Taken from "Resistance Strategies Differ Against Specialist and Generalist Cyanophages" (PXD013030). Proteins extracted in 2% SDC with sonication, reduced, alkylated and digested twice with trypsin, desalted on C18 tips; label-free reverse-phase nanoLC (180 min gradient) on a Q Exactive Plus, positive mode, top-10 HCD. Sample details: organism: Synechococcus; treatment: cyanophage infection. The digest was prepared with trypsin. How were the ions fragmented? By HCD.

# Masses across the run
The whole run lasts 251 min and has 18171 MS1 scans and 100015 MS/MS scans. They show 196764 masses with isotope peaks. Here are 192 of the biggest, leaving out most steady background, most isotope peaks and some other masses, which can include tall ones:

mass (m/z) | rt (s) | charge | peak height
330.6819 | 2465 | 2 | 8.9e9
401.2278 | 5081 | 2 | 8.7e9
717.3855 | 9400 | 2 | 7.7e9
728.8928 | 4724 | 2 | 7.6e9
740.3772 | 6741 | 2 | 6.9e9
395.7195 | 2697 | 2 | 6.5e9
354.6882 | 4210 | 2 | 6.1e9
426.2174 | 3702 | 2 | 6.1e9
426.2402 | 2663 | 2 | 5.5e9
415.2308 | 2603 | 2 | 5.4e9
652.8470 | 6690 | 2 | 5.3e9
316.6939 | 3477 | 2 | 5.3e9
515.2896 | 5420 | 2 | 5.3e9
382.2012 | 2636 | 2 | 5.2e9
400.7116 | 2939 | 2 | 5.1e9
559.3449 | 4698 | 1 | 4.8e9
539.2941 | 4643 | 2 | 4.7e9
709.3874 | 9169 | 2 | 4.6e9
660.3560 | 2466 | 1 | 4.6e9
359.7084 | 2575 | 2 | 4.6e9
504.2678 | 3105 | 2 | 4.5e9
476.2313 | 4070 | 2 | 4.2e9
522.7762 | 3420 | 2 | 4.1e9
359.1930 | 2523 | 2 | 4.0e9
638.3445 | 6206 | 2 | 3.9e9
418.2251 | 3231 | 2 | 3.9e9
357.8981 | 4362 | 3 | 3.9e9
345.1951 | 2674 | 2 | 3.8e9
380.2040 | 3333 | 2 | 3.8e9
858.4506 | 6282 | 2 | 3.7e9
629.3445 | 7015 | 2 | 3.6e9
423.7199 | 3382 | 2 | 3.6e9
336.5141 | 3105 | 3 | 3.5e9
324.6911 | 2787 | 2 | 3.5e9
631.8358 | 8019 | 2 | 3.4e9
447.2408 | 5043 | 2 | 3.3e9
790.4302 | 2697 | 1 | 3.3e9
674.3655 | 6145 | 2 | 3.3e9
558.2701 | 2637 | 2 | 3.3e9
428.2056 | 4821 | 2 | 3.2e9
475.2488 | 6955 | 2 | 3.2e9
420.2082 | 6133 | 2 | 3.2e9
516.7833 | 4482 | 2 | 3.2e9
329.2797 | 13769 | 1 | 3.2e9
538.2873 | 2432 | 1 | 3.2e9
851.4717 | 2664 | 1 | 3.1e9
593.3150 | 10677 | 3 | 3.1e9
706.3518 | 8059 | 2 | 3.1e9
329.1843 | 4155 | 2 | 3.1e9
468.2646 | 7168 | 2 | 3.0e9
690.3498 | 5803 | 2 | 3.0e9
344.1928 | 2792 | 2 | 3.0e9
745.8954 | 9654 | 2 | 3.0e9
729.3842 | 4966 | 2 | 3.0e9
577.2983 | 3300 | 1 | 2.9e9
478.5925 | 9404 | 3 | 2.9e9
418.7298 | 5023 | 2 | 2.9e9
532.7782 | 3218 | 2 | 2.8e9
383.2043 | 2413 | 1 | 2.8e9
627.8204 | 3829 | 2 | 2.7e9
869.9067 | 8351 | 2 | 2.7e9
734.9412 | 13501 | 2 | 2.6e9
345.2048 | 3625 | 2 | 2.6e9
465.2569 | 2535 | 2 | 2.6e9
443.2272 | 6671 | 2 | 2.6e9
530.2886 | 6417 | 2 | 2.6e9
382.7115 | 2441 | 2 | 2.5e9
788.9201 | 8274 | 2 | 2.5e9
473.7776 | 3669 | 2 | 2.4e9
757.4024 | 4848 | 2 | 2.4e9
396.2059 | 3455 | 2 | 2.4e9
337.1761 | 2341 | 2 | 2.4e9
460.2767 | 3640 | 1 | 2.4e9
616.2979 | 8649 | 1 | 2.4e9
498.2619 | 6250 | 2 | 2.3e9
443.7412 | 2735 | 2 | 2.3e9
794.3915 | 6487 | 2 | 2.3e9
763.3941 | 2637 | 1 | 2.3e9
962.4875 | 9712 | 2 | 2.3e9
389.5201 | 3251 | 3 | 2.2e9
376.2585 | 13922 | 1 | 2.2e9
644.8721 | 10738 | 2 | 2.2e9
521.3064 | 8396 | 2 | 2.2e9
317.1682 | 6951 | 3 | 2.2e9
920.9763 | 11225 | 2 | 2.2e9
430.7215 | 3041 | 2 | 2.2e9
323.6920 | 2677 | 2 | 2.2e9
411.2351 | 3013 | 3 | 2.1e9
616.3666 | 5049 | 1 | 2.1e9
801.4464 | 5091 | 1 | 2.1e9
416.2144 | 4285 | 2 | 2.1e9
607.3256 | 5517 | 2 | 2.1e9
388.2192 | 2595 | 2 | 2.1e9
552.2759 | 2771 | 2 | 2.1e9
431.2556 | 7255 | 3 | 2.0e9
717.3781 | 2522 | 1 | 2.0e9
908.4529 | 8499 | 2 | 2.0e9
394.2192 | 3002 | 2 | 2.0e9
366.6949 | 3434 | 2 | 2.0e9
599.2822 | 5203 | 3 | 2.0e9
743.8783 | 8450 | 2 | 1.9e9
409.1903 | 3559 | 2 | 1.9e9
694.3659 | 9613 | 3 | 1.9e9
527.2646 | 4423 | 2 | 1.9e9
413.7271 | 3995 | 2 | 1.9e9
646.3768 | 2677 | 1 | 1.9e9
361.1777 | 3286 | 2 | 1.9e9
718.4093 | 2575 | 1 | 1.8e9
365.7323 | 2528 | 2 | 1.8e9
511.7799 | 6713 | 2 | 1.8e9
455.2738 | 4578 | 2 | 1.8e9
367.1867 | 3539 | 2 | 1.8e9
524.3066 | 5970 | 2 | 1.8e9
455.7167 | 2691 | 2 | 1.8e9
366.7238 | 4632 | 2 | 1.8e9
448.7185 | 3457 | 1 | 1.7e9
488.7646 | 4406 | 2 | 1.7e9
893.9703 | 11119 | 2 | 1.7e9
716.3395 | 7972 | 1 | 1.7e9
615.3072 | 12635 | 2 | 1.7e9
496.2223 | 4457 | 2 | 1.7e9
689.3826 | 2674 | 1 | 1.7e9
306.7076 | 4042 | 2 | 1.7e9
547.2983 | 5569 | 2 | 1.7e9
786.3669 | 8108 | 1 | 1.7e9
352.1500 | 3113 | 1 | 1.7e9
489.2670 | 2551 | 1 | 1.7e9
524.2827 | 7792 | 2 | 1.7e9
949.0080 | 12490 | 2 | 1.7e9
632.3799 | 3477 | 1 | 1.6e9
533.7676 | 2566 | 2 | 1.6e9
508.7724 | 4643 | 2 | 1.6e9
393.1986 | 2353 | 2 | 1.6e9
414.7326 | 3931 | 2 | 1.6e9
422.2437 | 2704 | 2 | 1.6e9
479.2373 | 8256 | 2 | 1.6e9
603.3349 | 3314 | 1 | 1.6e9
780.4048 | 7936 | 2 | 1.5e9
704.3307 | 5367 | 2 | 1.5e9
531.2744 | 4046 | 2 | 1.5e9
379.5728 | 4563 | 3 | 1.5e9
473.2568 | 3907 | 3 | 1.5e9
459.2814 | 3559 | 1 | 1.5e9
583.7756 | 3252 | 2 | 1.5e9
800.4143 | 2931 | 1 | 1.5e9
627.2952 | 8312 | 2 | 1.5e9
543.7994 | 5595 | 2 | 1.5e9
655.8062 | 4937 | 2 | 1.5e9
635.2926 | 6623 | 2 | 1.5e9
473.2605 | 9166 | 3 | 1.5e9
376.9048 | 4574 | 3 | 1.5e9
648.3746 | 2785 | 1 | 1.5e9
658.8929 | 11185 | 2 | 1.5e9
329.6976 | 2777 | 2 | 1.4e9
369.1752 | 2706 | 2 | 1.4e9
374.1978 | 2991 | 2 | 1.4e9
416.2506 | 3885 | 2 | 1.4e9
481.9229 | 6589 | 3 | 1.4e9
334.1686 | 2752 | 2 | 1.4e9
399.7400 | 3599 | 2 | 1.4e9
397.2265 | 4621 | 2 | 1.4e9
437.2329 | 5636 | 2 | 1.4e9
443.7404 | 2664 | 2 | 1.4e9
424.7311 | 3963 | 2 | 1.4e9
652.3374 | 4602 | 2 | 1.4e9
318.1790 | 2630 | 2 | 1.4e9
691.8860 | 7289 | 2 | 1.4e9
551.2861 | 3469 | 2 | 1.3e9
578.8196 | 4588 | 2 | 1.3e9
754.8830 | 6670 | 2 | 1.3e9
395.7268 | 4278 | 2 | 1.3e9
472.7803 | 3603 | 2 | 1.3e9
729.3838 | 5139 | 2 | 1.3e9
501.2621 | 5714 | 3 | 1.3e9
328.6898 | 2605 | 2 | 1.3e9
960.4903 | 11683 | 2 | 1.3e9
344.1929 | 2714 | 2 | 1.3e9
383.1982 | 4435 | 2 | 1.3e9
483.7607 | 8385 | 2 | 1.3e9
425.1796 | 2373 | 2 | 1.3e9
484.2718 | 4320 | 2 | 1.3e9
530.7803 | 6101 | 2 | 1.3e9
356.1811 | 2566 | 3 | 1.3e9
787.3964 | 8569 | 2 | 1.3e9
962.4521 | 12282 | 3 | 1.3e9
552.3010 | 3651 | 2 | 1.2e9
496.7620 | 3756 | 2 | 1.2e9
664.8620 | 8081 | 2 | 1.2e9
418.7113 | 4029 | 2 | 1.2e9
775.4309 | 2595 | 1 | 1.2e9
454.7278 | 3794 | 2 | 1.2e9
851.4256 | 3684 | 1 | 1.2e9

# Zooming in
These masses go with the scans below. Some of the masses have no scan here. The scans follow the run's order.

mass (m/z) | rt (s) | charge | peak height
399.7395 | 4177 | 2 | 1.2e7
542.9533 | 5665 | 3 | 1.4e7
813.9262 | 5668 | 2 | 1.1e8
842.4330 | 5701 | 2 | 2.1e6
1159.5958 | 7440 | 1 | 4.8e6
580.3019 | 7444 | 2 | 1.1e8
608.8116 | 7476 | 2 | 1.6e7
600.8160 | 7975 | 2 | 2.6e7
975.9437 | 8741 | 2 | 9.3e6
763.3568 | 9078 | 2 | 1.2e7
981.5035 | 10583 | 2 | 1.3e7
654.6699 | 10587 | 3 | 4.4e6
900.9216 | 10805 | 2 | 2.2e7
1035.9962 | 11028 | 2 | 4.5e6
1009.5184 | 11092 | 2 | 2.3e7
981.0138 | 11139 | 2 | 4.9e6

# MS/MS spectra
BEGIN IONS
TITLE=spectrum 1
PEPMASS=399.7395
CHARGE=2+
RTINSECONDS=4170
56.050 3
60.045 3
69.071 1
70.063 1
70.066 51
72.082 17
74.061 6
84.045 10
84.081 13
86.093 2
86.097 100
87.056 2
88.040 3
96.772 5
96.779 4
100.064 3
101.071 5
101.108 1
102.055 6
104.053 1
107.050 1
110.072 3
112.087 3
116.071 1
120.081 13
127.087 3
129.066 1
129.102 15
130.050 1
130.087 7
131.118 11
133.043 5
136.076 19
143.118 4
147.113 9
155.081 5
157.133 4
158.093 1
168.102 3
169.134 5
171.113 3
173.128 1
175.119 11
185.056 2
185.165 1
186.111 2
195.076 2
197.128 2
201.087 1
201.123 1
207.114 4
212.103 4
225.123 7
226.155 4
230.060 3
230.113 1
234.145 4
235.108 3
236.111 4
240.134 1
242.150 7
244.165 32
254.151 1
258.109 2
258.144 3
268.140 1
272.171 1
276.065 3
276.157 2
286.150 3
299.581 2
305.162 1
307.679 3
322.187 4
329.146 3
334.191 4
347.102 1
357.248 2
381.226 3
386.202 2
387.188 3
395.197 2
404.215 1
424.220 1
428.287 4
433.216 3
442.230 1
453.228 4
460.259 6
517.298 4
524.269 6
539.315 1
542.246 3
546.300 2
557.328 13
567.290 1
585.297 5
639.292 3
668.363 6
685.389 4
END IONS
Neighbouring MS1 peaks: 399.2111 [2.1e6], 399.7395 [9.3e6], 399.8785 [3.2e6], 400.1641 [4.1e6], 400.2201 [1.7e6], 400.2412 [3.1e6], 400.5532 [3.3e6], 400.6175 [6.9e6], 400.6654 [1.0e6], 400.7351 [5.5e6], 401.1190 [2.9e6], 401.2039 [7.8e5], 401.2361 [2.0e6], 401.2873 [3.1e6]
Peaks accounted for: y1+ +K 147.113, y2+ +P 244.165, y3+ +L 357.248, y4+ +A 428.287, y5+ +E 557.328, y6+ +Q 685.389, b2+ +IQ 242.150, b4+ +EA 442.230, y1-H2O+ 129.102, y1-NH3+ 130.087, y2-H2O+ 226.155, y5-H2O+ 539.315, y6-NH3+ 668.363, y6-H2O++ 334.191, b2-NH3+ 225.123, b4-H2O+ 424.220, internal-EA 201.087, internal-QE-CO 230.113, internal-QE 258.109, internal-QEA 329.146, immonium P 70.066, immonium E-H2O 84.045, immonium K-NH3 84.081, immonium L/I 86.097, immonium Q 101.071, immonium K 101.108, immonium E 102.055
First choice: IQEALPK
Confidence: low
Other contenders: LQEALPK (low)
Mass alone cannot separate the I and L versions.

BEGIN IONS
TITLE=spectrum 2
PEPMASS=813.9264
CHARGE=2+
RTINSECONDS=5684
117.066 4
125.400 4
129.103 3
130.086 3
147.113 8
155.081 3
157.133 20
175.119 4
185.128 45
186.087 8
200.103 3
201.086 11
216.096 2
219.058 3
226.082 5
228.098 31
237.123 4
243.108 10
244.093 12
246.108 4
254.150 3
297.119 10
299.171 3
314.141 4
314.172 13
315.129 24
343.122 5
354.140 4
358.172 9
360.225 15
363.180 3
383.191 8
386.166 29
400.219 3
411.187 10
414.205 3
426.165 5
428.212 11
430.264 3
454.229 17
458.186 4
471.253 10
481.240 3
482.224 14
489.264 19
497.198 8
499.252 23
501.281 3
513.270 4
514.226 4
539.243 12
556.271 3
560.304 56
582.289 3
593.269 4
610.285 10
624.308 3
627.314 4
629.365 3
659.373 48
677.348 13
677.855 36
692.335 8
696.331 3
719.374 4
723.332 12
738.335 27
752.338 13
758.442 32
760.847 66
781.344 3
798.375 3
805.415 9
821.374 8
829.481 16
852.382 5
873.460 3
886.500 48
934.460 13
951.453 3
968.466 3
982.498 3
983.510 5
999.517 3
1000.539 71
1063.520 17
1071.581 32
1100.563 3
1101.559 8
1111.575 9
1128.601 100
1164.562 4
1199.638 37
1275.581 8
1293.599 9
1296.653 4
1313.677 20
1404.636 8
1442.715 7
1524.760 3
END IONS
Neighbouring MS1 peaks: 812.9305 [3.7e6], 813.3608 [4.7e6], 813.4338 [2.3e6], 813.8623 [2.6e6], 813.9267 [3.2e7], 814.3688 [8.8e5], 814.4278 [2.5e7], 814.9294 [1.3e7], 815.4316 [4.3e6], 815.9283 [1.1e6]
Peaks accounted for: y1+ +K 147.113, y3+ +NV 360.225, y4+ +E 489.264, y5+ +A 560.304, y6+ +V 659.373, y7+ +V 758.442, y8+ +A 829.481, y9+ +G 886.500, y10+ +N 1000.539, y11+ +A 1071.581, y12+ +G 1128.601, y13+ +A 1199.638, y14+ +N 1313.677, y15+ +E 1442.715, b2+ +IA 185.128, b3+ +E 314.172, b4+ +N 428.212, b5+ +A 499.252, b6+ +G 556.271, b7+ +A 627.314, b9+ +NG 798.375, y1-H2O+ 129.103, y1-NH3+ 130.086, y4-H2O+ 471.253, y10-NH3+ 983.510, y12-NH3+ 1111.575, y14-NH3+ 1296.653, b4-NH3+ 411.187, b5-H2O+ 481.240, b5-NH3+ 482.224, b6-NH3+ 539.243, b7-NH3+ 610.285, b9-NH3+ 781.344, b10-NH3+ 852.382, b11-NH3+ 951.453, a2+ 157.133, a4+ 400.219, precursor-NH3++ 805.415, internal-NA 186.087, internal-AGA 200.103, internal-AE 201.086, internal-EN-CO 216.096, internal-EN-H2O 226.082, internal-NAG 243.108, internal-EN 244.093, internal-AEN-H2O 297.119, internal-AEN 315.129, internal-AENA 386.166
First choice: IAENAGANGAVVAENVK
Confidence: very high

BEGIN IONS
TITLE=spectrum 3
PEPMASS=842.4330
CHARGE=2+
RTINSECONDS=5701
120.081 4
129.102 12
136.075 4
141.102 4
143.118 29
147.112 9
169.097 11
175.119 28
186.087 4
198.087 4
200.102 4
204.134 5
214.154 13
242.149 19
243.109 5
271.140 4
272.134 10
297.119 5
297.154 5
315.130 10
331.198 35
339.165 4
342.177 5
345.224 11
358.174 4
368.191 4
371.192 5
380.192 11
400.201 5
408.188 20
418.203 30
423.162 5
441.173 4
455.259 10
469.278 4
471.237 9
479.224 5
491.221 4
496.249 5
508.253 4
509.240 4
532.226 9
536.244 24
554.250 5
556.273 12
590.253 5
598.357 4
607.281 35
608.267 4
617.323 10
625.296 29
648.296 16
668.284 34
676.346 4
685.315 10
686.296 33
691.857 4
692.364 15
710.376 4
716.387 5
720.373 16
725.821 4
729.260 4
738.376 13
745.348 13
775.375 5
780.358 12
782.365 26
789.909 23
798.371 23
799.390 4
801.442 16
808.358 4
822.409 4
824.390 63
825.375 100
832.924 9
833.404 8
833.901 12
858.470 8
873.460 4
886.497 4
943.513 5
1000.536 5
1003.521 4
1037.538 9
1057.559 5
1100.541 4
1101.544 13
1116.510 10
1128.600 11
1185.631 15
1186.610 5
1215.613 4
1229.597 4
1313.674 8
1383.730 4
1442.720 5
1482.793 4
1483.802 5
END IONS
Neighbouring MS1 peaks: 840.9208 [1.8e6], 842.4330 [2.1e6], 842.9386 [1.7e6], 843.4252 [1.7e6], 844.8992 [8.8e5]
Peaks accounted for: y1+ +K 147.112, y9+ 886.497, y10+ +N 1000.536, y12+ +GA 1128.600, y14+ +NA 1313.674, y15+ +E 1442.720, b2+ +[Carbamidomethyl]-IA 242.149, b3+ +E 371.192, b5+ +NA 556.273, b8+ +GAN 798.371, y1-H2O+ 129.102, b8-H2O+ 780.358, a1+ 143.118, a2+ 214.154
First choice: [Carbamidomethyl]-IAENAGANGAVVAENVK
Confidence: very low

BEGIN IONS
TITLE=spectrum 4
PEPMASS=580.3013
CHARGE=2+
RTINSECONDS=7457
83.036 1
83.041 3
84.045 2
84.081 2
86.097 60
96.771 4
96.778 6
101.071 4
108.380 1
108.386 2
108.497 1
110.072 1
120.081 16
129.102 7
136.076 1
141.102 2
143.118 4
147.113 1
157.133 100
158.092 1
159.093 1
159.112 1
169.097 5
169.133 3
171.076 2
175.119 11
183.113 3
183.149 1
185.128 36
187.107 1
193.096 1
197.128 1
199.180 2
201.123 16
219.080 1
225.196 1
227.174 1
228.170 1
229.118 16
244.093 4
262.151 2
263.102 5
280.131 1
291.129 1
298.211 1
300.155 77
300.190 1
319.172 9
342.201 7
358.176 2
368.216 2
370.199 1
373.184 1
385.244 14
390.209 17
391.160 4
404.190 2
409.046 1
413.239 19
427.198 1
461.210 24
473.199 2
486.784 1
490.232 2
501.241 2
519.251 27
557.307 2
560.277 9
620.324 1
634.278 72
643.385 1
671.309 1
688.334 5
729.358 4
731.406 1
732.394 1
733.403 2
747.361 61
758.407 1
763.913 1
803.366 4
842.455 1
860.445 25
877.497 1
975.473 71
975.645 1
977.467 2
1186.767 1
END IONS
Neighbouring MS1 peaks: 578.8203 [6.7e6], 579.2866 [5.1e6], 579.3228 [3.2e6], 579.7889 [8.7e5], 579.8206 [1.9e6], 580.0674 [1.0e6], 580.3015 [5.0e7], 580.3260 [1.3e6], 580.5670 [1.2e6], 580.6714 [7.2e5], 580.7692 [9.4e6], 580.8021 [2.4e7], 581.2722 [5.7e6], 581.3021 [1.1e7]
Peaks accounted for: y1+ +R 175.119, y2+ +S 262.151, y3+ +G 319.172, y4+ +A 390.209, y5+ +E 519.251, y6+ +D 634.278, y7+ +I 747.361, y8+ +L 860.445, y9+ +D 975.473, b2+ +AI 185.128, b3+ +D 300.155, b4+ +L 413.239, y1-NH3+ 158.092, y4-NH3+ 373.184, y5-H2O+ 501.241, y7-H2O+ 729.358, a2+ 157.133, a4+ 385.244, internal-LI-CO 199.180, internal-ID-CO 201.123, internal-LI 227.174, internal-ID 229.118, internal-IDL 342.201, immonium E-H2O 84.045, immonium L/I 86.097
First choice: AIDLIDEAGSR
Confidence: very high

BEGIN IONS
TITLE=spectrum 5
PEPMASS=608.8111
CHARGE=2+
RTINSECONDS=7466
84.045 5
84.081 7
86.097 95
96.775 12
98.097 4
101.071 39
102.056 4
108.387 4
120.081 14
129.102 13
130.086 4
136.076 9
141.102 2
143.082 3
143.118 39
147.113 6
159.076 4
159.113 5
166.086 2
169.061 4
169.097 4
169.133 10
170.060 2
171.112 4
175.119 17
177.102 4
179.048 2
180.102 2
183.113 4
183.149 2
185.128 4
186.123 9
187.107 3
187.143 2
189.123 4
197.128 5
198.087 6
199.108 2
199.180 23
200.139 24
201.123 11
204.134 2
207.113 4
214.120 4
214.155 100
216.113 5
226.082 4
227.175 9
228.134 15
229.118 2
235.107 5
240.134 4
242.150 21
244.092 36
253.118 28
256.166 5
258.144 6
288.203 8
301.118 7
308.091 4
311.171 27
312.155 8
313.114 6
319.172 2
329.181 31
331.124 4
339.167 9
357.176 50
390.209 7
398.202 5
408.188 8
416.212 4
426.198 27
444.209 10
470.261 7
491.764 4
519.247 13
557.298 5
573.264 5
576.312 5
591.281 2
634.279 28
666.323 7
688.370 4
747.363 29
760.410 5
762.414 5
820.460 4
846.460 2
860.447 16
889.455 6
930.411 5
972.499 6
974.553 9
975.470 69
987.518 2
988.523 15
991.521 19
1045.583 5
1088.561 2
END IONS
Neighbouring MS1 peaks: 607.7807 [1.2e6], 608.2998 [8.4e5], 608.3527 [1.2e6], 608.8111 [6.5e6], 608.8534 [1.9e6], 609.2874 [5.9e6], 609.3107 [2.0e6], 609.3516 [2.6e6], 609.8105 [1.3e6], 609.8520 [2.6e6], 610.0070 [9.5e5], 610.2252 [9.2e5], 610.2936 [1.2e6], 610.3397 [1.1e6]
Compared with scan 4, this peptide measures about 57.02 Da heavier. Shared peaks include that scan's y1+, y3+, y4+, y5+, y6+, y7+, y8+ and y9+. Shifted by that mass: scan 4's b2+ to 242.150, b3+ to 357.176, b4+ to 470.261.
Peaks accounted for: y1+ +R 175.119, y3+ +GS 319.172, y4+ +A 390.209, y5+ +E 519.247, y6+ +D 634.279, y7+ +I 747.363, y8+ +L 860.447, y9+ +D 975.470, y10+ +I 1088.561, b2+ +[Carbamidomethyl]-AI 242.150, b3+ +D 357.176, b4+ +L 470.261, b3-H2O+ 339.167, a1+ 101.071, a2+ 214.155, a3+ 329.181, internal-LI-CO 199.180, internal-ID-CO 201.123, internal-LI 227.175, internal-ID 229.118, immonium E-H2O 84.045, immonium L/I 86.097, immonium E 102.056
First choice: [Carbamidomethyl]-AIDLIDEAGSR
Confidence: moderate

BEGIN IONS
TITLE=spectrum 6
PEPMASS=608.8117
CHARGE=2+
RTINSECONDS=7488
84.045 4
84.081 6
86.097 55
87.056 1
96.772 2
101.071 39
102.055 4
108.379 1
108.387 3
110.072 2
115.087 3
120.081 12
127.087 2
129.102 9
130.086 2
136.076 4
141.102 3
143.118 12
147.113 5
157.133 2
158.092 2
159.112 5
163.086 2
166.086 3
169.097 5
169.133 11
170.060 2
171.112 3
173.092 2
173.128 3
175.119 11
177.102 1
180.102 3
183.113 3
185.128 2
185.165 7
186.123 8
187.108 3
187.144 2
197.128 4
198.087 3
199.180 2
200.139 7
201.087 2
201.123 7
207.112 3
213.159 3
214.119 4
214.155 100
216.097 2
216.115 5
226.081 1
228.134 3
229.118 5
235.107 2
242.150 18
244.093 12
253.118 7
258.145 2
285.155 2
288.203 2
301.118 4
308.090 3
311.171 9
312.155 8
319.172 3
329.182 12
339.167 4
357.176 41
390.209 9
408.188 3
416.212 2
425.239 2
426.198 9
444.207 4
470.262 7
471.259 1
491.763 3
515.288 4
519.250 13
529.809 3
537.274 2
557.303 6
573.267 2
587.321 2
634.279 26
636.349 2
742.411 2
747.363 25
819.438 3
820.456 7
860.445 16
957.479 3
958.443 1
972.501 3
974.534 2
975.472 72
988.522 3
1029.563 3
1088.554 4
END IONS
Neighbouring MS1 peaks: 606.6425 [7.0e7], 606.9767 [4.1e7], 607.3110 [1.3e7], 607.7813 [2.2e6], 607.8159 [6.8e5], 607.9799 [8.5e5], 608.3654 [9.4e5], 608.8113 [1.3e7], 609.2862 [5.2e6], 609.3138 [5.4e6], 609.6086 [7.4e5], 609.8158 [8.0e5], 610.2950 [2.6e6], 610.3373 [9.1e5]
Relative to scan 4, this peptide measures about 57.02 Da heavier. Shared peaks include that scan's y1+, y3+, y4+, y5+, y6+, y7+, y8+ and y9+. Moved by the same mass: that scan's b2+ to 242.150, b3+ to 357.176, b4+ to 470.262.
Peaks accounted for: y1+ +R 175.119, y3+ +GS 319.172, y4+ +A 390.209, y5+ +E 519.250, y6+ +D 634.279, y7+ +I 747.363, y8+ +L 860.445, y9+ +D 975.472, y10+ +I 1088.554, b2+ +[Carbamidomethyl]-AI 242.150, b3+ +D 357.176, b4+ +L 470.262, y1-NH3+ 158.092, y9-NH3+ 958.443, b3-H2O+ 339.167, a1+ 101.071, a2+ 214.155, a3+ 329.182, internal-EA-CO 173.092, internal-AGS-H2O 198.087, internal-EA 201.087, internal-ID-CO 201.123, internal-AGS 216.097, internal-ID 229.118, immonium E-H2O 84.045, immonium L/I 86.097, immonium E 102.055
First choice: [Carbamidomethyl]-AIDLIDEAGSR
Confidence: moderate

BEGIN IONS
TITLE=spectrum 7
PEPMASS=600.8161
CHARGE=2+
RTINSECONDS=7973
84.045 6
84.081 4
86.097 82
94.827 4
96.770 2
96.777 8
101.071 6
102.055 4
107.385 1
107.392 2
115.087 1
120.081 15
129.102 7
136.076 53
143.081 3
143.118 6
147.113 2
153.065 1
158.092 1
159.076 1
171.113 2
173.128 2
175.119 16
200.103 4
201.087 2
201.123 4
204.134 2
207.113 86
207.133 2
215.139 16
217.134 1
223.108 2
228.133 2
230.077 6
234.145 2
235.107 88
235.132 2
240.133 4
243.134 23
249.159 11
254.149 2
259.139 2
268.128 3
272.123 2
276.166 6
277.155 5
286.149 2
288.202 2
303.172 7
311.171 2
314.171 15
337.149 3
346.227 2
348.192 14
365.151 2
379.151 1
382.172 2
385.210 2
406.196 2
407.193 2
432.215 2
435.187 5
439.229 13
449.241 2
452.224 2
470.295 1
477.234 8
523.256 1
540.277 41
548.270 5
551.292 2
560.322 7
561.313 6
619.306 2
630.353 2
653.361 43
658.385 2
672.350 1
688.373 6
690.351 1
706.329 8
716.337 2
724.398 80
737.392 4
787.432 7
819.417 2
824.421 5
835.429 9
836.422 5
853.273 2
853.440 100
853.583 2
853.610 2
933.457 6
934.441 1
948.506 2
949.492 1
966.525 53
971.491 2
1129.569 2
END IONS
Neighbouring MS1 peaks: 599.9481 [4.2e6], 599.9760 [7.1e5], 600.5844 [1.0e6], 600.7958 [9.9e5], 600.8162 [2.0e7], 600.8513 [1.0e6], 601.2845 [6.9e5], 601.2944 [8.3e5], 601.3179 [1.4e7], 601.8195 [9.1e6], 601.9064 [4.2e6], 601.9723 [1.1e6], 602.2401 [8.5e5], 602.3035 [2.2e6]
Peaks accounted for: y1+ +R 175.119, y2+ +T 276.166, y3+ +Y 439.229, y4+ +T 540.277, y5+ +L 653.361, y6+ +A 724.398, y7+ +E 853.440, y8+ +I 966.525, b2+ +AY 235.107, b3+ +I 348.192, b4+ +E 477.234, b5+ +A 548.270, y1-NH3+ 158.092, y2-NH3+ 259.139, y4-NH3+ 523.256, y7-H2O+ 835.429, y8-H2O+ 948.506, y8-NH3+ 949.492, a2+ 207.113, a4+ 449.241, internal-EA 201.087, internal-LT 215.139, internal-IE 243.134, internal-YI-CO 249.159, internal-YI 277.155, internal-IEA 314.171, internal-YIE 406.196, immonium E-H2O 84.045, immonium L/I 86.097, immonium E 102.055, immonium Y 136.076
First choice: AYIEALTYTR
Confidence: very high

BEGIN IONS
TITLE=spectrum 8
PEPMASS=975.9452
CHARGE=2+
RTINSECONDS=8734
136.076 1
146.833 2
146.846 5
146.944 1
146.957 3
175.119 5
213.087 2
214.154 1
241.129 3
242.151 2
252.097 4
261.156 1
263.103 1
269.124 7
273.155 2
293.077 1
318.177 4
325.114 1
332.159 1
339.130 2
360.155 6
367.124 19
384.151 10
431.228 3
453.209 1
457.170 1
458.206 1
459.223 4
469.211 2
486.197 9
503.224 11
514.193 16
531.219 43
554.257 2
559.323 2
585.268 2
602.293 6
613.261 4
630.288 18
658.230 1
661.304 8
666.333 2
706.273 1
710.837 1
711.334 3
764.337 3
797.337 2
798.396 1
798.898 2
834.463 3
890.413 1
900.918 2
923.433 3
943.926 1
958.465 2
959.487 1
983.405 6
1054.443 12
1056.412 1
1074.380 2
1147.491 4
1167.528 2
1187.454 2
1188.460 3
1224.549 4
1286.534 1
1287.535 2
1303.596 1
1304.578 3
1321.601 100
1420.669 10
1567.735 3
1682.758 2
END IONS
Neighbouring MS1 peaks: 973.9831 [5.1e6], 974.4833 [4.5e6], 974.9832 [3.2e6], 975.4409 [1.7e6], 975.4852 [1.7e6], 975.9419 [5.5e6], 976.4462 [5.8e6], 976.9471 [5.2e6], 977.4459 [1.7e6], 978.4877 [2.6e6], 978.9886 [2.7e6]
Peaks accounted for: y1+ +R 175.119, y3+ +YD 453.209, y4+ +T 554.257, y6+ +NE 797.337, y8+ +GE 983.405, y9+ +A 1054.443, y10+ +I 1167.528, y11+ +G 1224.549, y12+ +P 1321.601, y12++ 661.304, y13+ +V 1420.669, y13++ 710.837, y14+ +F 1567.735, y15+ +D 1682.758, y16++ +P 890.413, b2+ +[Carbamidomethyl]-NP 269.124, b3+ +D 384.151, b4+ +F 531.219, b5+ +V 630.288, y12-H2O+ 1303.596, y12-NH3+ 1304.578, b2-NH3+ 252.097, b3-NH3+ 367.124, b4-NH3+ 514.193, b5-NH3+ 613.261, a2+ 241.129, a4+ 503.224, a5+ 602.293, internal-PD 213.087, internal-GIA 242.151, internal-DF 263.103, internal-PDF 360.155, internal-PDFV 459.223, immonium Y 136.076
First choice: [Carbamidomethyl]-NPDFVPGIAGENETYDR
Confidence: moderate

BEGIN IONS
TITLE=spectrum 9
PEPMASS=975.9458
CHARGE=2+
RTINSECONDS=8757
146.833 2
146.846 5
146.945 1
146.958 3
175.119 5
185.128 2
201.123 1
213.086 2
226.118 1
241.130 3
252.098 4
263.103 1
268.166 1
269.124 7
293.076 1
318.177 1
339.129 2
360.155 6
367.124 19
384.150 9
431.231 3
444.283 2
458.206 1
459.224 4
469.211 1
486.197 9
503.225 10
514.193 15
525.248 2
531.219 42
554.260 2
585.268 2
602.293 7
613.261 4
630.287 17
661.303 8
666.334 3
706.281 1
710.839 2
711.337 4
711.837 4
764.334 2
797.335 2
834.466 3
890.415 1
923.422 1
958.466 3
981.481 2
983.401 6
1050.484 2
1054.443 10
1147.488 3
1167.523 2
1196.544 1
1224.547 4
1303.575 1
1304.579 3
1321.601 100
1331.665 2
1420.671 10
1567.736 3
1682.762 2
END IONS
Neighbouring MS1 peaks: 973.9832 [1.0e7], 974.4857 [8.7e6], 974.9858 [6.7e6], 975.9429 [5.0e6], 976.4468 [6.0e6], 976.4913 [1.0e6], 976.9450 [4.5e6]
Peaks accounted for: y1+ +R 175.119, y4+ +TYD 554.260, y6+ +NE 797.335, y8+ +GE 983.401, y9+ +A 1054.443, y10+ +I 1167.523, y11+ +G 1224.547, y12+ +P 1321.601, y12++ 661.303, y13+ +V 1420.671, y13++ 710.839, y14+ +F 1567.736, y15+ +D 1682.762, y16++ +P 890.415, b2+ +[Carbamidomethyl]-NP 269.124, b3+ +D 384.150, b4+ +F 531.219, b5+ +V 630.287, y12-NH3+ 1304.579, b2-NH3+ 252.098, b3-NH3+ 367.124, b4-NH3+ 514.193, b5-NH3+ 613.261, a2+ 241.130, a4+ 503.225, a5+ 602.293, internal-IA 185.128, internal-PD 213.086, internal-DF 263.103, internal-PGI 268.166, internal-PDF 360.155, internal-PDFV 459.224, y13++ M+1 711.337, y13++ M+2 711.837
First choice: [Carbamidomethyl]-NPDFVPGIAGENETYDR
Confidence: low

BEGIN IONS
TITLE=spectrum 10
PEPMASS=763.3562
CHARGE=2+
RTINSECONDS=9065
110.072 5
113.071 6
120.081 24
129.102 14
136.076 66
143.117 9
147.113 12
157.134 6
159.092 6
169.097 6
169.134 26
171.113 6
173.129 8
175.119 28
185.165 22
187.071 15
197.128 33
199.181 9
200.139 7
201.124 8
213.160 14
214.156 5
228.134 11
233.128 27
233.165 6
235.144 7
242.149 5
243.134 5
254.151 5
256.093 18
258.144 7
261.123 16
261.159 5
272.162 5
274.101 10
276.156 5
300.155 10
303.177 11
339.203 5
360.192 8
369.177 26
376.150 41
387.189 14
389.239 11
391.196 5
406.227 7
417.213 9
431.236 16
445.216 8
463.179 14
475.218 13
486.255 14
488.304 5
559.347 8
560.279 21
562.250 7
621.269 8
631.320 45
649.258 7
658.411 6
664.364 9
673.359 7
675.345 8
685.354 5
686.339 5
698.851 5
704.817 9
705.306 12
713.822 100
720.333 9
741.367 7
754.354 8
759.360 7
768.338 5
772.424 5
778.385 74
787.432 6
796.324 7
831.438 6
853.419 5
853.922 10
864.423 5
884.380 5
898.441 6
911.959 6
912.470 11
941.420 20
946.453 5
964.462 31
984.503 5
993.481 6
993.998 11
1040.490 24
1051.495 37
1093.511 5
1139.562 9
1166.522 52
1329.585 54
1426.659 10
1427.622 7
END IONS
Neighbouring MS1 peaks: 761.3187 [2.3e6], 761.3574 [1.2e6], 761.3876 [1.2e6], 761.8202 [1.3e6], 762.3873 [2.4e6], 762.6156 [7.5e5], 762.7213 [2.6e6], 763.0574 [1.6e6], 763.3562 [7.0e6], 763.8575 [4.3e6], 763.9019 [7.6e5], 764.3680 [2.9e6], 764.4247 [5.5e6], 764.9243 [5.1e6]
Peaks accounted for: y1+ +R 175.119, y2+ +Q 303.177, y3+ +Q 431.236, y4+ +E 560.279, y5+ +A 631.320, y6+ +F 778.385, y7+ +W 964.462, y8+ +S 1051.495, y9+ +D 1166.522, y10+ +Y 1329.585, y11++ +P 713.822, b2+ +VP 197.128, b3+ +Y 360.192, b4+ +D 475.218, b5+ +S 562.250, y7-H2O+ 946.453, y11-H2O++ 704.817, y11-NH3++ 705.306, a2+ 169.134, precursor-H2O++ 754.354, internal-PY-CO 233.128, internal-PY 261.123, internal-PYD 376.150, internal-PYDS 463.179, internal-PYDSW 649.258, immonium F 120.081, immonium Y 136.076, immonium W 159.092
First choice: VPYDSWFAEQQR
Confidence: very high

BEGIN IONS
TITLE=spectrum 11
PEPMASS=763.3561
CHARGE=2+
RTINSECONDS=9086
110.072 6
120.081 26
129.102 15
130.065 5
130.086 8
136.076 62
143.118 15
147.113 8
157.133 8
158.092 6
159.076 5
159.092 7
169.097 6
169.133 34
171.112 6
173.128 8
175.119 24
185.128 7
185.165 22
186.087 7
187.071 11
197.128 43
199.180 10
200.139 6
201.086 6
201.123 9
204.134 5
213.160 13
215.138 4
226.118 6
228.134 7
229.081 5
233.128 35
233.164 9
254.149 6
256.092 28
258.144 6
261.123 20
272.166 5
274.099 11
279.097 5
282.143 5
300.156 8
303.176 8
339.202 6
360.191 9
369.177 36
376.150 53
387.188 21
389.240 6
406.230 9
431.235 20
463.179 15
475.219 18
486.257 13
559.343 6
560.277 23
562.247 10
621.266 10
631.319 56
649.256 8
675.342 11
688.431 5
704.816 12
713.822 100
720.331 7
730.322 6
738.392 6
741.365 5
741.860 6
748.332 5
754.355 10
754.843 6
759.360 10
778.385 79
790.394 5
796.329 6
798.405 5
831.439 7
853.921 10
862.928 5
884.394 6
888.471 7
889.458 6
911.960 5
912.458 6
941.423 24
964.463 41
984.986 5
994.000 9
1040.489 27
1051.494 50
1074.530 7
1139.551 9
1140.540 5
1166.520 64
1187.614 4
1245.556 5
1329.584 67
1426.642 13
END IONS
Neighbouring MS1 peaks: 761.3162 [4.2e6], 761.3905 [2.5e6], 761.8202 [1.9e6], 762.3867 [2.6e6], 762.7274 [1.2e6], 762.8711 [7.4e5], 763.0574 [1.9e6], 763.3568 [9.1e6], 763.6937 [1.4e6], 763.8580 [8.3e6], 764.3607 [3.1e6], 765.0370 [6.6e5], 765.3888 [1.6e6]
Same precursor as scan 10 and at about the same time. Recurring here: that scan's y4+, y5+, y6+, y7+, y8+, y9+, y10+ and y11++.
Peaks accounted for: y1+ +R 175.119, y2+ +Q 303.176, y3+ +Q 431.235, y4+ +E 560.277, y5+ +A 631.319, y6+ +F 778.385, y7+ +W 964.463, y8+ +S 1051.494, y9+ +D 1166.520, y10+ +Y 1329.584, y11+ +P 1426.642, y11++ 713.822, b2+ +VP 197.128, b3+ +Y 360.191, b4+ +D 475.219, b5+ +S 562.247, b6+ +W 748.332, y1-NH3+ 158.092, y11-H2O++ 704.816, b6-H2O+ 730.322, a2+ 169.133, a6+ 720.331, precursor-H2O++ 754.355, precursor-NH3++ 754.843, internal-AE 201.086, internal-PY-CO 233.128, internal-PY 261.123, internal-YD 279.097, internal-PYD 376.150, internal-PYDS 463.179, internal-PYDSWF 796.329, immonium F 120.081, immonium Y 136.076, immonium W 159.092
First choice: VPYDSWFAEQQR
Confidence: very high

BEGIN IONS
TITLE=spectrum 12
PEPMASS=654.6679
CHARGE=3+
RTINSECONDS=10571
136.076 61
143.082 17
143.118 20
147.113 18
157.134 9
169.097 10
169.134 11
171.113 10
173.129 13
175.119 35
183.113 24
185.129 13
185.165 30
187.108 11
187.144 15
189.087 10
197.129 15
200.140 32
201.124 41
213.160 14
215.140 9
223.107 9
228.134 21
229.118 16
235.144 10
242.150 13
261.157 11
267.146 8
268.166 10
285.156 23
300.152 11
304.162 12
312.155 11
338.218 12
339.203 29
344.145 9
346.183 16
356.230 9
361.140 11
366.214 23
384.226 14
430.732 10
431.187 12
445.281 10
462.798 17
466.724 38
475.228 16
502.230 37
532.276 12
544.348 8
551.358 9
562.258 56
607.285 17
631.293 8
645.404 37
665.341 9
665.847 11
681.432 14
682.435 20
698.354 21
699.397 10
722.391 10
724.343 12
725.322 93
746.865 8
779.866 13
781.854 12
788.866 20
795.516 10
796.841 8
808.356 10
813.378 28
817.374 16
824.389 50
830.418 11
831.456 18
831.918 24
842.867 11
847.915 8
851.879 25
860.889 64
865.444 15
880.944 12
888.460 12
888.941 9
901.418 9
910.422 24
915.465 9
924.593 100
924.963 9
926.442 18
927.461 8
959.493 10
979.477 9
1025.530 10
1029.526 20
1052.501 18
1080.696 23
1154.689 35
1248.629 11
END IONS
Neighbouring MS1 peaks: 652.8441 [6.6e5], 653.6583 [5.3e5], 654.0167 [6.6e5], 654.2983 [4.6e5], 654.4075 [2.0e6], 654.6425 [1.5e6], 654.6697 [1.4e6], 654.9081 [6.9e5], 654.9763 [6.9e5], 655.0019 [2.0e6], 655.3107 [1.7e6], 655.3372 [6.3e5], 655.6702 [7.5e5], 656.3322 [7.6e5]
Peaks accounted for: y1+ +R 175.119, y3+ +GN 346.183, y4+ +E 475.228, y5+ +S 562.258, y6+ +Y 725.322, y7+ +V 824.389, y9+ +N[Deamidated]L 1052.501, y11+ +PV 1248.629, y17++ 924.963, b2+ +LV 213.160, b10+ 1025.530, a2+ 185.165, internal-APV 268.166, internal-PVN[Deamidated] 312.155, internal-PGFEA 502.230, immonium Y 136.076
First choice: LVPGFEAPVN[Deamidated]LVYSEGNR
Confidence: very high

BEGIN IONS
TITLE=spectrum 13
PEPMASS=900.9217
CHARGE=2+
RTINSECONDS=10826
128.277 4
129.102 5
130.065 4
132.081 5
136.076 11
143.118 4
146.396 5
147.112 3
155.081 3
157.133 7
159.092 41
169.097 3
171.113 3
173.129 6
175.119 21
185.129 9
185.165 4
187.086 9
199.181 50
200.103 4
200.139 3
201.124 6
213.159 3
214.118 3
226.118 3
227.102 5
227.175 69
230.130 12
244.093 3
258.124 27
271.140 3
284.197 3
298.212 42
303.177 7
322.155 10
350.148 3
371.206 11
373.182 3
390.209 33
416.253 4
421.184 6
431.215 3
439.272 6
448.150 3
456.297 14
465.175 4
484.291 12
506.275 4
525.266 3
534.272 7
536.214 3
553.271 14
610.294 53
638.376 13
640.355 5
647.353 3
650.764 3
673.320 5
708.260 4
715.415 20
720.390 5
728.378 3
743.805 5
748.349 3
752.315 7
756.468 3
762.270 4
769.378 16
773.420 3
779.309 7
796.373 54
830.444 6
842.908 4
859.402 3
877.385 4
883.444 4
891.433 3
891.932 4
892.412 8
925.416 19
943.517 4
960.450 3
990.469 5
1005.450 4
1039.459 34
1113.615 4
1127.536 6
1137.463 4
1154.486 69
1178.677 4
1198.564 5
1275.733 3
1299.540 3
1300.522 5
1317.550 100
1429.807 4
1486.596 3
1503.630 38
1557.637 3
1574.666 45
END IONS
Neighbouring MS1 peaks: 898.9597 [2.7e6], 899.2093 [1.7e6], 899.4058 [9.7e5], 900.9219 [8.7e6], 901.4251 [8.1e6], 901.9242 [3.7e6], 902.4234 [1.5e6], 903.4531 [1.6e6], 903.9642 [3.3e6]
Peaks accounted for: y1+ +R 175.119, y2+ +Q 303.177, y3+ +S 390.209, y4+ +Y 553.271, y5+ +G 610.294, y6+ +W 796.373, y7+ +E 925.416, y8+ +N 1039.459, y9+ +D 1154.486, y10+ +Y 1317.550, y11+ +W 1503.630, y11++ 752.315, y12+ +A 1574.666, b2+ +IL 227.175, b3+ +A 298.212, b4+ +W 484.291, b5+ +Y 647.353, y3-NH3+ 373.182, y9-NH3+ 1137.463, y10-H2O+ 1299.540, y10-NH3+ 1300.522, y10-NH3++ 650.764, y11-NH3+ 1486.596, y11-NH3++ 743.805, y12-NH3+ 1557.637, b7-NH3+ 859.402, a2+ 199.181, a4+ 456.297, precursor-NH3++ 892.412, internal-LA-CO 157.133, internal-LA 185.129, internal-AW-CO 230.130, internal-NE 244.093, internal-AW 258.124, internal-WY-CO 322.155, internal-WY 350.148, internal-LAW 371.206, internal-AWY 421.184, internal-WYD 465.175, internal-LAWY 534.272, internal-AWYD 536.214, immonium Y 136.076, immonium W 159.092
First choice: ILAWYDNEWGYSQR
Confidence: very high

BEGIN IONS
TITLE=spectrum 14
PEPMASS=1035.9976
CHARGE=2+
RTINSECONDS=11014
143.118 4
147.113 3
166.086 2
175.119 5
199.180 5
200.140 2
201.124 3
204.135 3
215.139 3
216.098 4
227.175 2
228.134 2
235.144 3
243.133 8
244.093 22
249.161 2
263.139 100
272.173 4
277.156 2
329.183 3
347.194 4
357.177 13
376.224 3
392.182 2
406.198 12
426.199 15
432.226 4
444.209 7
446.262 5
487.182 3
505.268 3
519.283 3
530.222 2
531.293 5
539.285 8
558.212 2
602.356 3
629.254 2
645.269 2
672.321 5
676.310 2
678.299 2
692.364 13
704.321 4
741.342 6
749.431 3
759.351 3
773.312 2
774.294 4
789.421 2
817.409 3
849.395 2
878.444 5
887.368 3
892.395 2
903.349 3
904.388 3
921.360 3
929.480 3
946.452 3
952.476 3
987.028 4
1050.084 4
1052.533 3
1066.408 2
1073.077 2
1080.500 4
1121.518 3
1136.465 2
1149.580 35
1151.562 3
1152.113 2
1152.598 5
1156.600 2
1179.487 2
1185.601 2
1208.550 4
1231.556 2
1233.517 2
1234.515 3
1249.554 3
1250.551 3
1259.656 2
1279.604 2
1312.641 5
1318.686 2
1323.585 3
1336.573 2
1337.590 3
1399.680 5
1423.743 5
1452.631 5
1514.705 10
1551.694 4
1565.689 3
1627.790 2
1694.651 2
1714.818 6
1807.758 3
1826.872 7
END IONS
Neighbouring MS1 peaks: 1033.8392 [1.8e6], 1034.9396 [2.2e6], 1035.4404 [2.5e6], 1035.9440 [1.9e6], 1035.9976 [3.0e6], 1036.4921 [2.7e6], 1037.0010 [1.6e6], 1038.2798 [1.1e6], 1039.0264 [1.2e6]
Peaks accounted for: y1+ +K 147.113, y2+ +G 204.135, y4+ +LE 446.262, y6+ +GV 602.356, y10+ 1052.533, y11+ +P 1149.580, y12+ +Y 1312.641, y13+ +S 1399.680, y14+ +D 1514.705, y15+ +I 1627.790, y16+ +S 1714.818, b2+ +[Carbamidomethyl]-AD 244.093, b3+ +I 357.177, b4+ +S 444.209, b6+ +ID 672.321, b7+ +S 759.351, y16-NH3++ 849.395, b4-H2O+ 426.199, b5-H2O+ 539.285, b7-H2O+ 741.342, a2+ 216.098, a3+ 329.183
First choice: [Carbamidomethyl]-ADISIDSYPSTDFGVLEGK
Confidence: moderate

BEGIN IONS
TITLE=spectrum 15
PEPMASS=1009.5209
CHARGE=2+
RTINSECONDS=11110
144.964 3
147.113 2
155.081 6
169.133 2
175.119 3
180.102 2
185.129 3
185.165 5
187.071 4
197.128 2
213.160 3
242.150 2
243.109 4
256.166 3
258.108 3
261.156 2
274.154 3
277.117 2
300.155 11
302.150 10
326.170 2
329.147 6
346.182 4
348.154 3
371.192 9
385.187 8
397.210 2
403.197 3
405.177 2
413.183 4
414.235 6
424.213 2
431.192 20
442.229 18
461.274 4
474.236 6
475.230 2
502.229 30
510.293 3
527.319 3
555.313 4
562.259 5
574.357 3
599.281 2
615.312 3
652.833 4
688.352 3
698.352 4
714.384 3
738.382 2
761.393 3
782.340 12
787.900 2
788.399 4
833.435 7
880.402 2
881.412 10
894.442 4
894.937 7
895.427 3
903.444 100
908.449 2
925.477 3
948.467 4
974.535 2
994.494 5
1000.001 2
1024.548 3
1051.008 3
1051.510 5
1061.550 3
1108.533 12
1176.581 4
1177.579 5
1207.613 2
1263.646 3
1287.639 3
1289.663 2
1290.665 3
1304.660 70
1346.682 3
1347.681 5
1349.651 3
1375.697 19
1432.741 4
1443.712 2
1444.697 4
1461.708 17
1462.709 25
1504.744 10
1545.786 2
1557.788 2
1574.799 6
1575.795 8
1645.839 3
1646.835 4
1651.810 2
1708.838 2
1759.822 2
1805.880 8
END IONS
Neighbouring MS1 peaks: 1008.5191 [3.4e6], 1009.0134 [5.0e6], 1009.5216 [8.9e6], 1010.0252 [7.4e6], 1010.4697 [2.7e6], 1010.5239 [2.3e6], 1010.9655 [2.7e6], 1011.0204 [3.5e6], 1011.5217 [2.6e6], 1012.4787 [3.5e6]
Peaks accounted for: none
First choice: unassigned

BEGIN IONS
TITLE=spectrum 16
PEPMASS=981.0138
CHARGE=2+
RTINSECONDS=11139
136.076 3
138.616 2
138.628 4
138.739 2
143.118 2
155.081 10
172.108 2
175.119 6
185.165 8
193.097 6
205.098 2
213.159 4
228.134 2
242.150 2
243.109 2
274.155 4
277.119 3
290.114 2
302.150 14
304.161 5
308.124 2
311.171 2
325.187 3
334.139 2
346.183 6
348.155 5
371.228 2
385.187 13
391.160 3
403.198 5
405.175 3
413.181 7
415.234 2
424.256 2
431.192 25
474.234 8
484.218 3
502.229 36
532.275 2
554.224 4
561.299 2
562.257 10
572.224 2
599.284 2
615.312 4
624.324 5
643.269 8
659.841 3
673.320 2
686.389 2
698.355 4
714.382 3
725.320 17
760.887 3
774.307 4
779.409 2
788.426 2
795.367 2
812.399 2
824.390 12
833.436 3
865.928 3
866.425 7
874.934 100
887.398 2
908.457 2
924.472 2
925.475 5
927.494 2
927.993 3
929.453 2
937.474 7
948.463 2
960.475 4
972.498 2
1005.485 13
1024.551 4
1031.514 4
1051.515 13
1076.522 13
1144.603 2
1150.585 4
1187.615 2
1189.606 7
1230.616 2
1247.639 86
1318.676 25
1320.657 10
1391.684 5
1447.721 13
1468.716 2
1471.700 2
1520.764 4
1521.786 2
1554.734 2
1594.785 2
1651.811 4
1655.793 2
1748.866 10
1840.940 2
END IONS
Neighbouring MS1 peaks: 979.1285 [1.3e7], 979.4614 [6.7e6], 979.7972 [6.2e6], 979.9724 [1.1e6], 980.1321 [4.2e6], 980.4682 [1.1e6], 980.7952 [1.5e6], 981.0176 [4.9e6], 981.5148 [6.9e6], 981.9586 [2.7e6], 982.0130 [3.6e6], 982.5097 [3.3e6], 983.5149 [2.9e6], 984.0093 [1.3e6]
Against scan 12, the neutral mass is about 0.97 Da lighter. Recurring here: scan 12's b2+, y1+, y3+, y5+, y6+ and y7+. Moved by the same mass, divided by the ion's charge: that scan's b10+ to 1024.551, y9+ to 1051.515, y11+ to 1247.639, y17++ to 924.472.
Peaks accounted for: y1+ +R 175.119, y3+ +GN 346.183, y5+ +SE 562.257, y6+ +Y 725.320, y7+ +V 824.390, y8+ +L 937.474, y9+ +N 1051.515, y10+ +V 1150.585, y11+ +P 1247.639, y11++ 624.324, y12+ +A 1318.676, y12++ 659.841, y13+ +E 1447.721, y14+ +F 1594.785, y15+ +G 1651.811, y16+ +P 1748.866, y16++ 874.934, y17++ +V 924.472, b2+ +LV 213.159, b7+ 714.382, b10+ +PVN 1024.551, y11-NH3+ 1230.616, y11-H2O++ 615.312, y16-H2O++ 865.928, y16-NH3++ 866.425, a2+ 185.165, a7+ 686.389, precursor-NH3++ 972.498, internal-PG 155.081, internal-GF 205.098, internal-NL 228.134, internal-FE 277.119, internal-PGF 302.150, internal-PVN 311.171, internal-GFE 334.139, internal-FEA 348.155, internal-GFEA 405.175, internal-PVNL 424.256, internal-PGFE 431.192, internal-PGFEA 502.229, internal-PGFEAP 599.284, immonium Y 136.076
First choice: LVPGFEAPVNLVYSEGNR
Confidence: very high

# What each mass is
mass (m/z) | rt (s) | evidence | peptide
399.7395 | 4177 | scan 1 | IQEALPK (I or L uncertain)
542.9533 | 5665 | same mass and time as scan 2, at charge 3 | IAENAGANGAVVAENVK
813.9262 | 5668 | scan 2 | IAENAGANGAVVAENVK
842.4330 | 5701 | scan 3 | [Carbamidomethyl]-IAENAGANGAVVAENVK (only a guess)
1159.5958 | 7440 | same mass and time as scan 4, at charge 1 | AIDLIDEAGSR
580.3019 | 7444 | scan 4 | AIDLIDEAGSR
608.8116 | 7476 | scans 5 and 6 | [Carbamidomethyl]-AIDLIDEAGSR (uncertain)
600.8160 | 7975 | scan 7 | AYIEALTYTR
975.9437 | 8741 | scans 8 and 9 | [Carbamidomethyl]-NPDFVPGIAGENETYDR (uncertain)
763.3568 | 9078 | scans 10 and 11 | VPYDSWFAEQQR
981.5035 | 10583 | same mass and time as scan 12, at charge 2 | LVPGFEAPVN[Deamidated]LVYSEGNR
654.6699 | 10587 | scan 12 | LVPGFEAPVN[Deamidated]LVYSEGNR
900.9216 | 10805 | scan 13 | ILAWYDNEWGYSQR
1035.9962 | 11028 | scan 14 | [Carbamidomethyl]-ADISIDSYPSTDFGVLEGK (uncertain)
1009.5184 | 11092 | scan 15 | unknown
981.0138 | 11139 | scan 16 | LVPGFEAPVNLVYSEGNR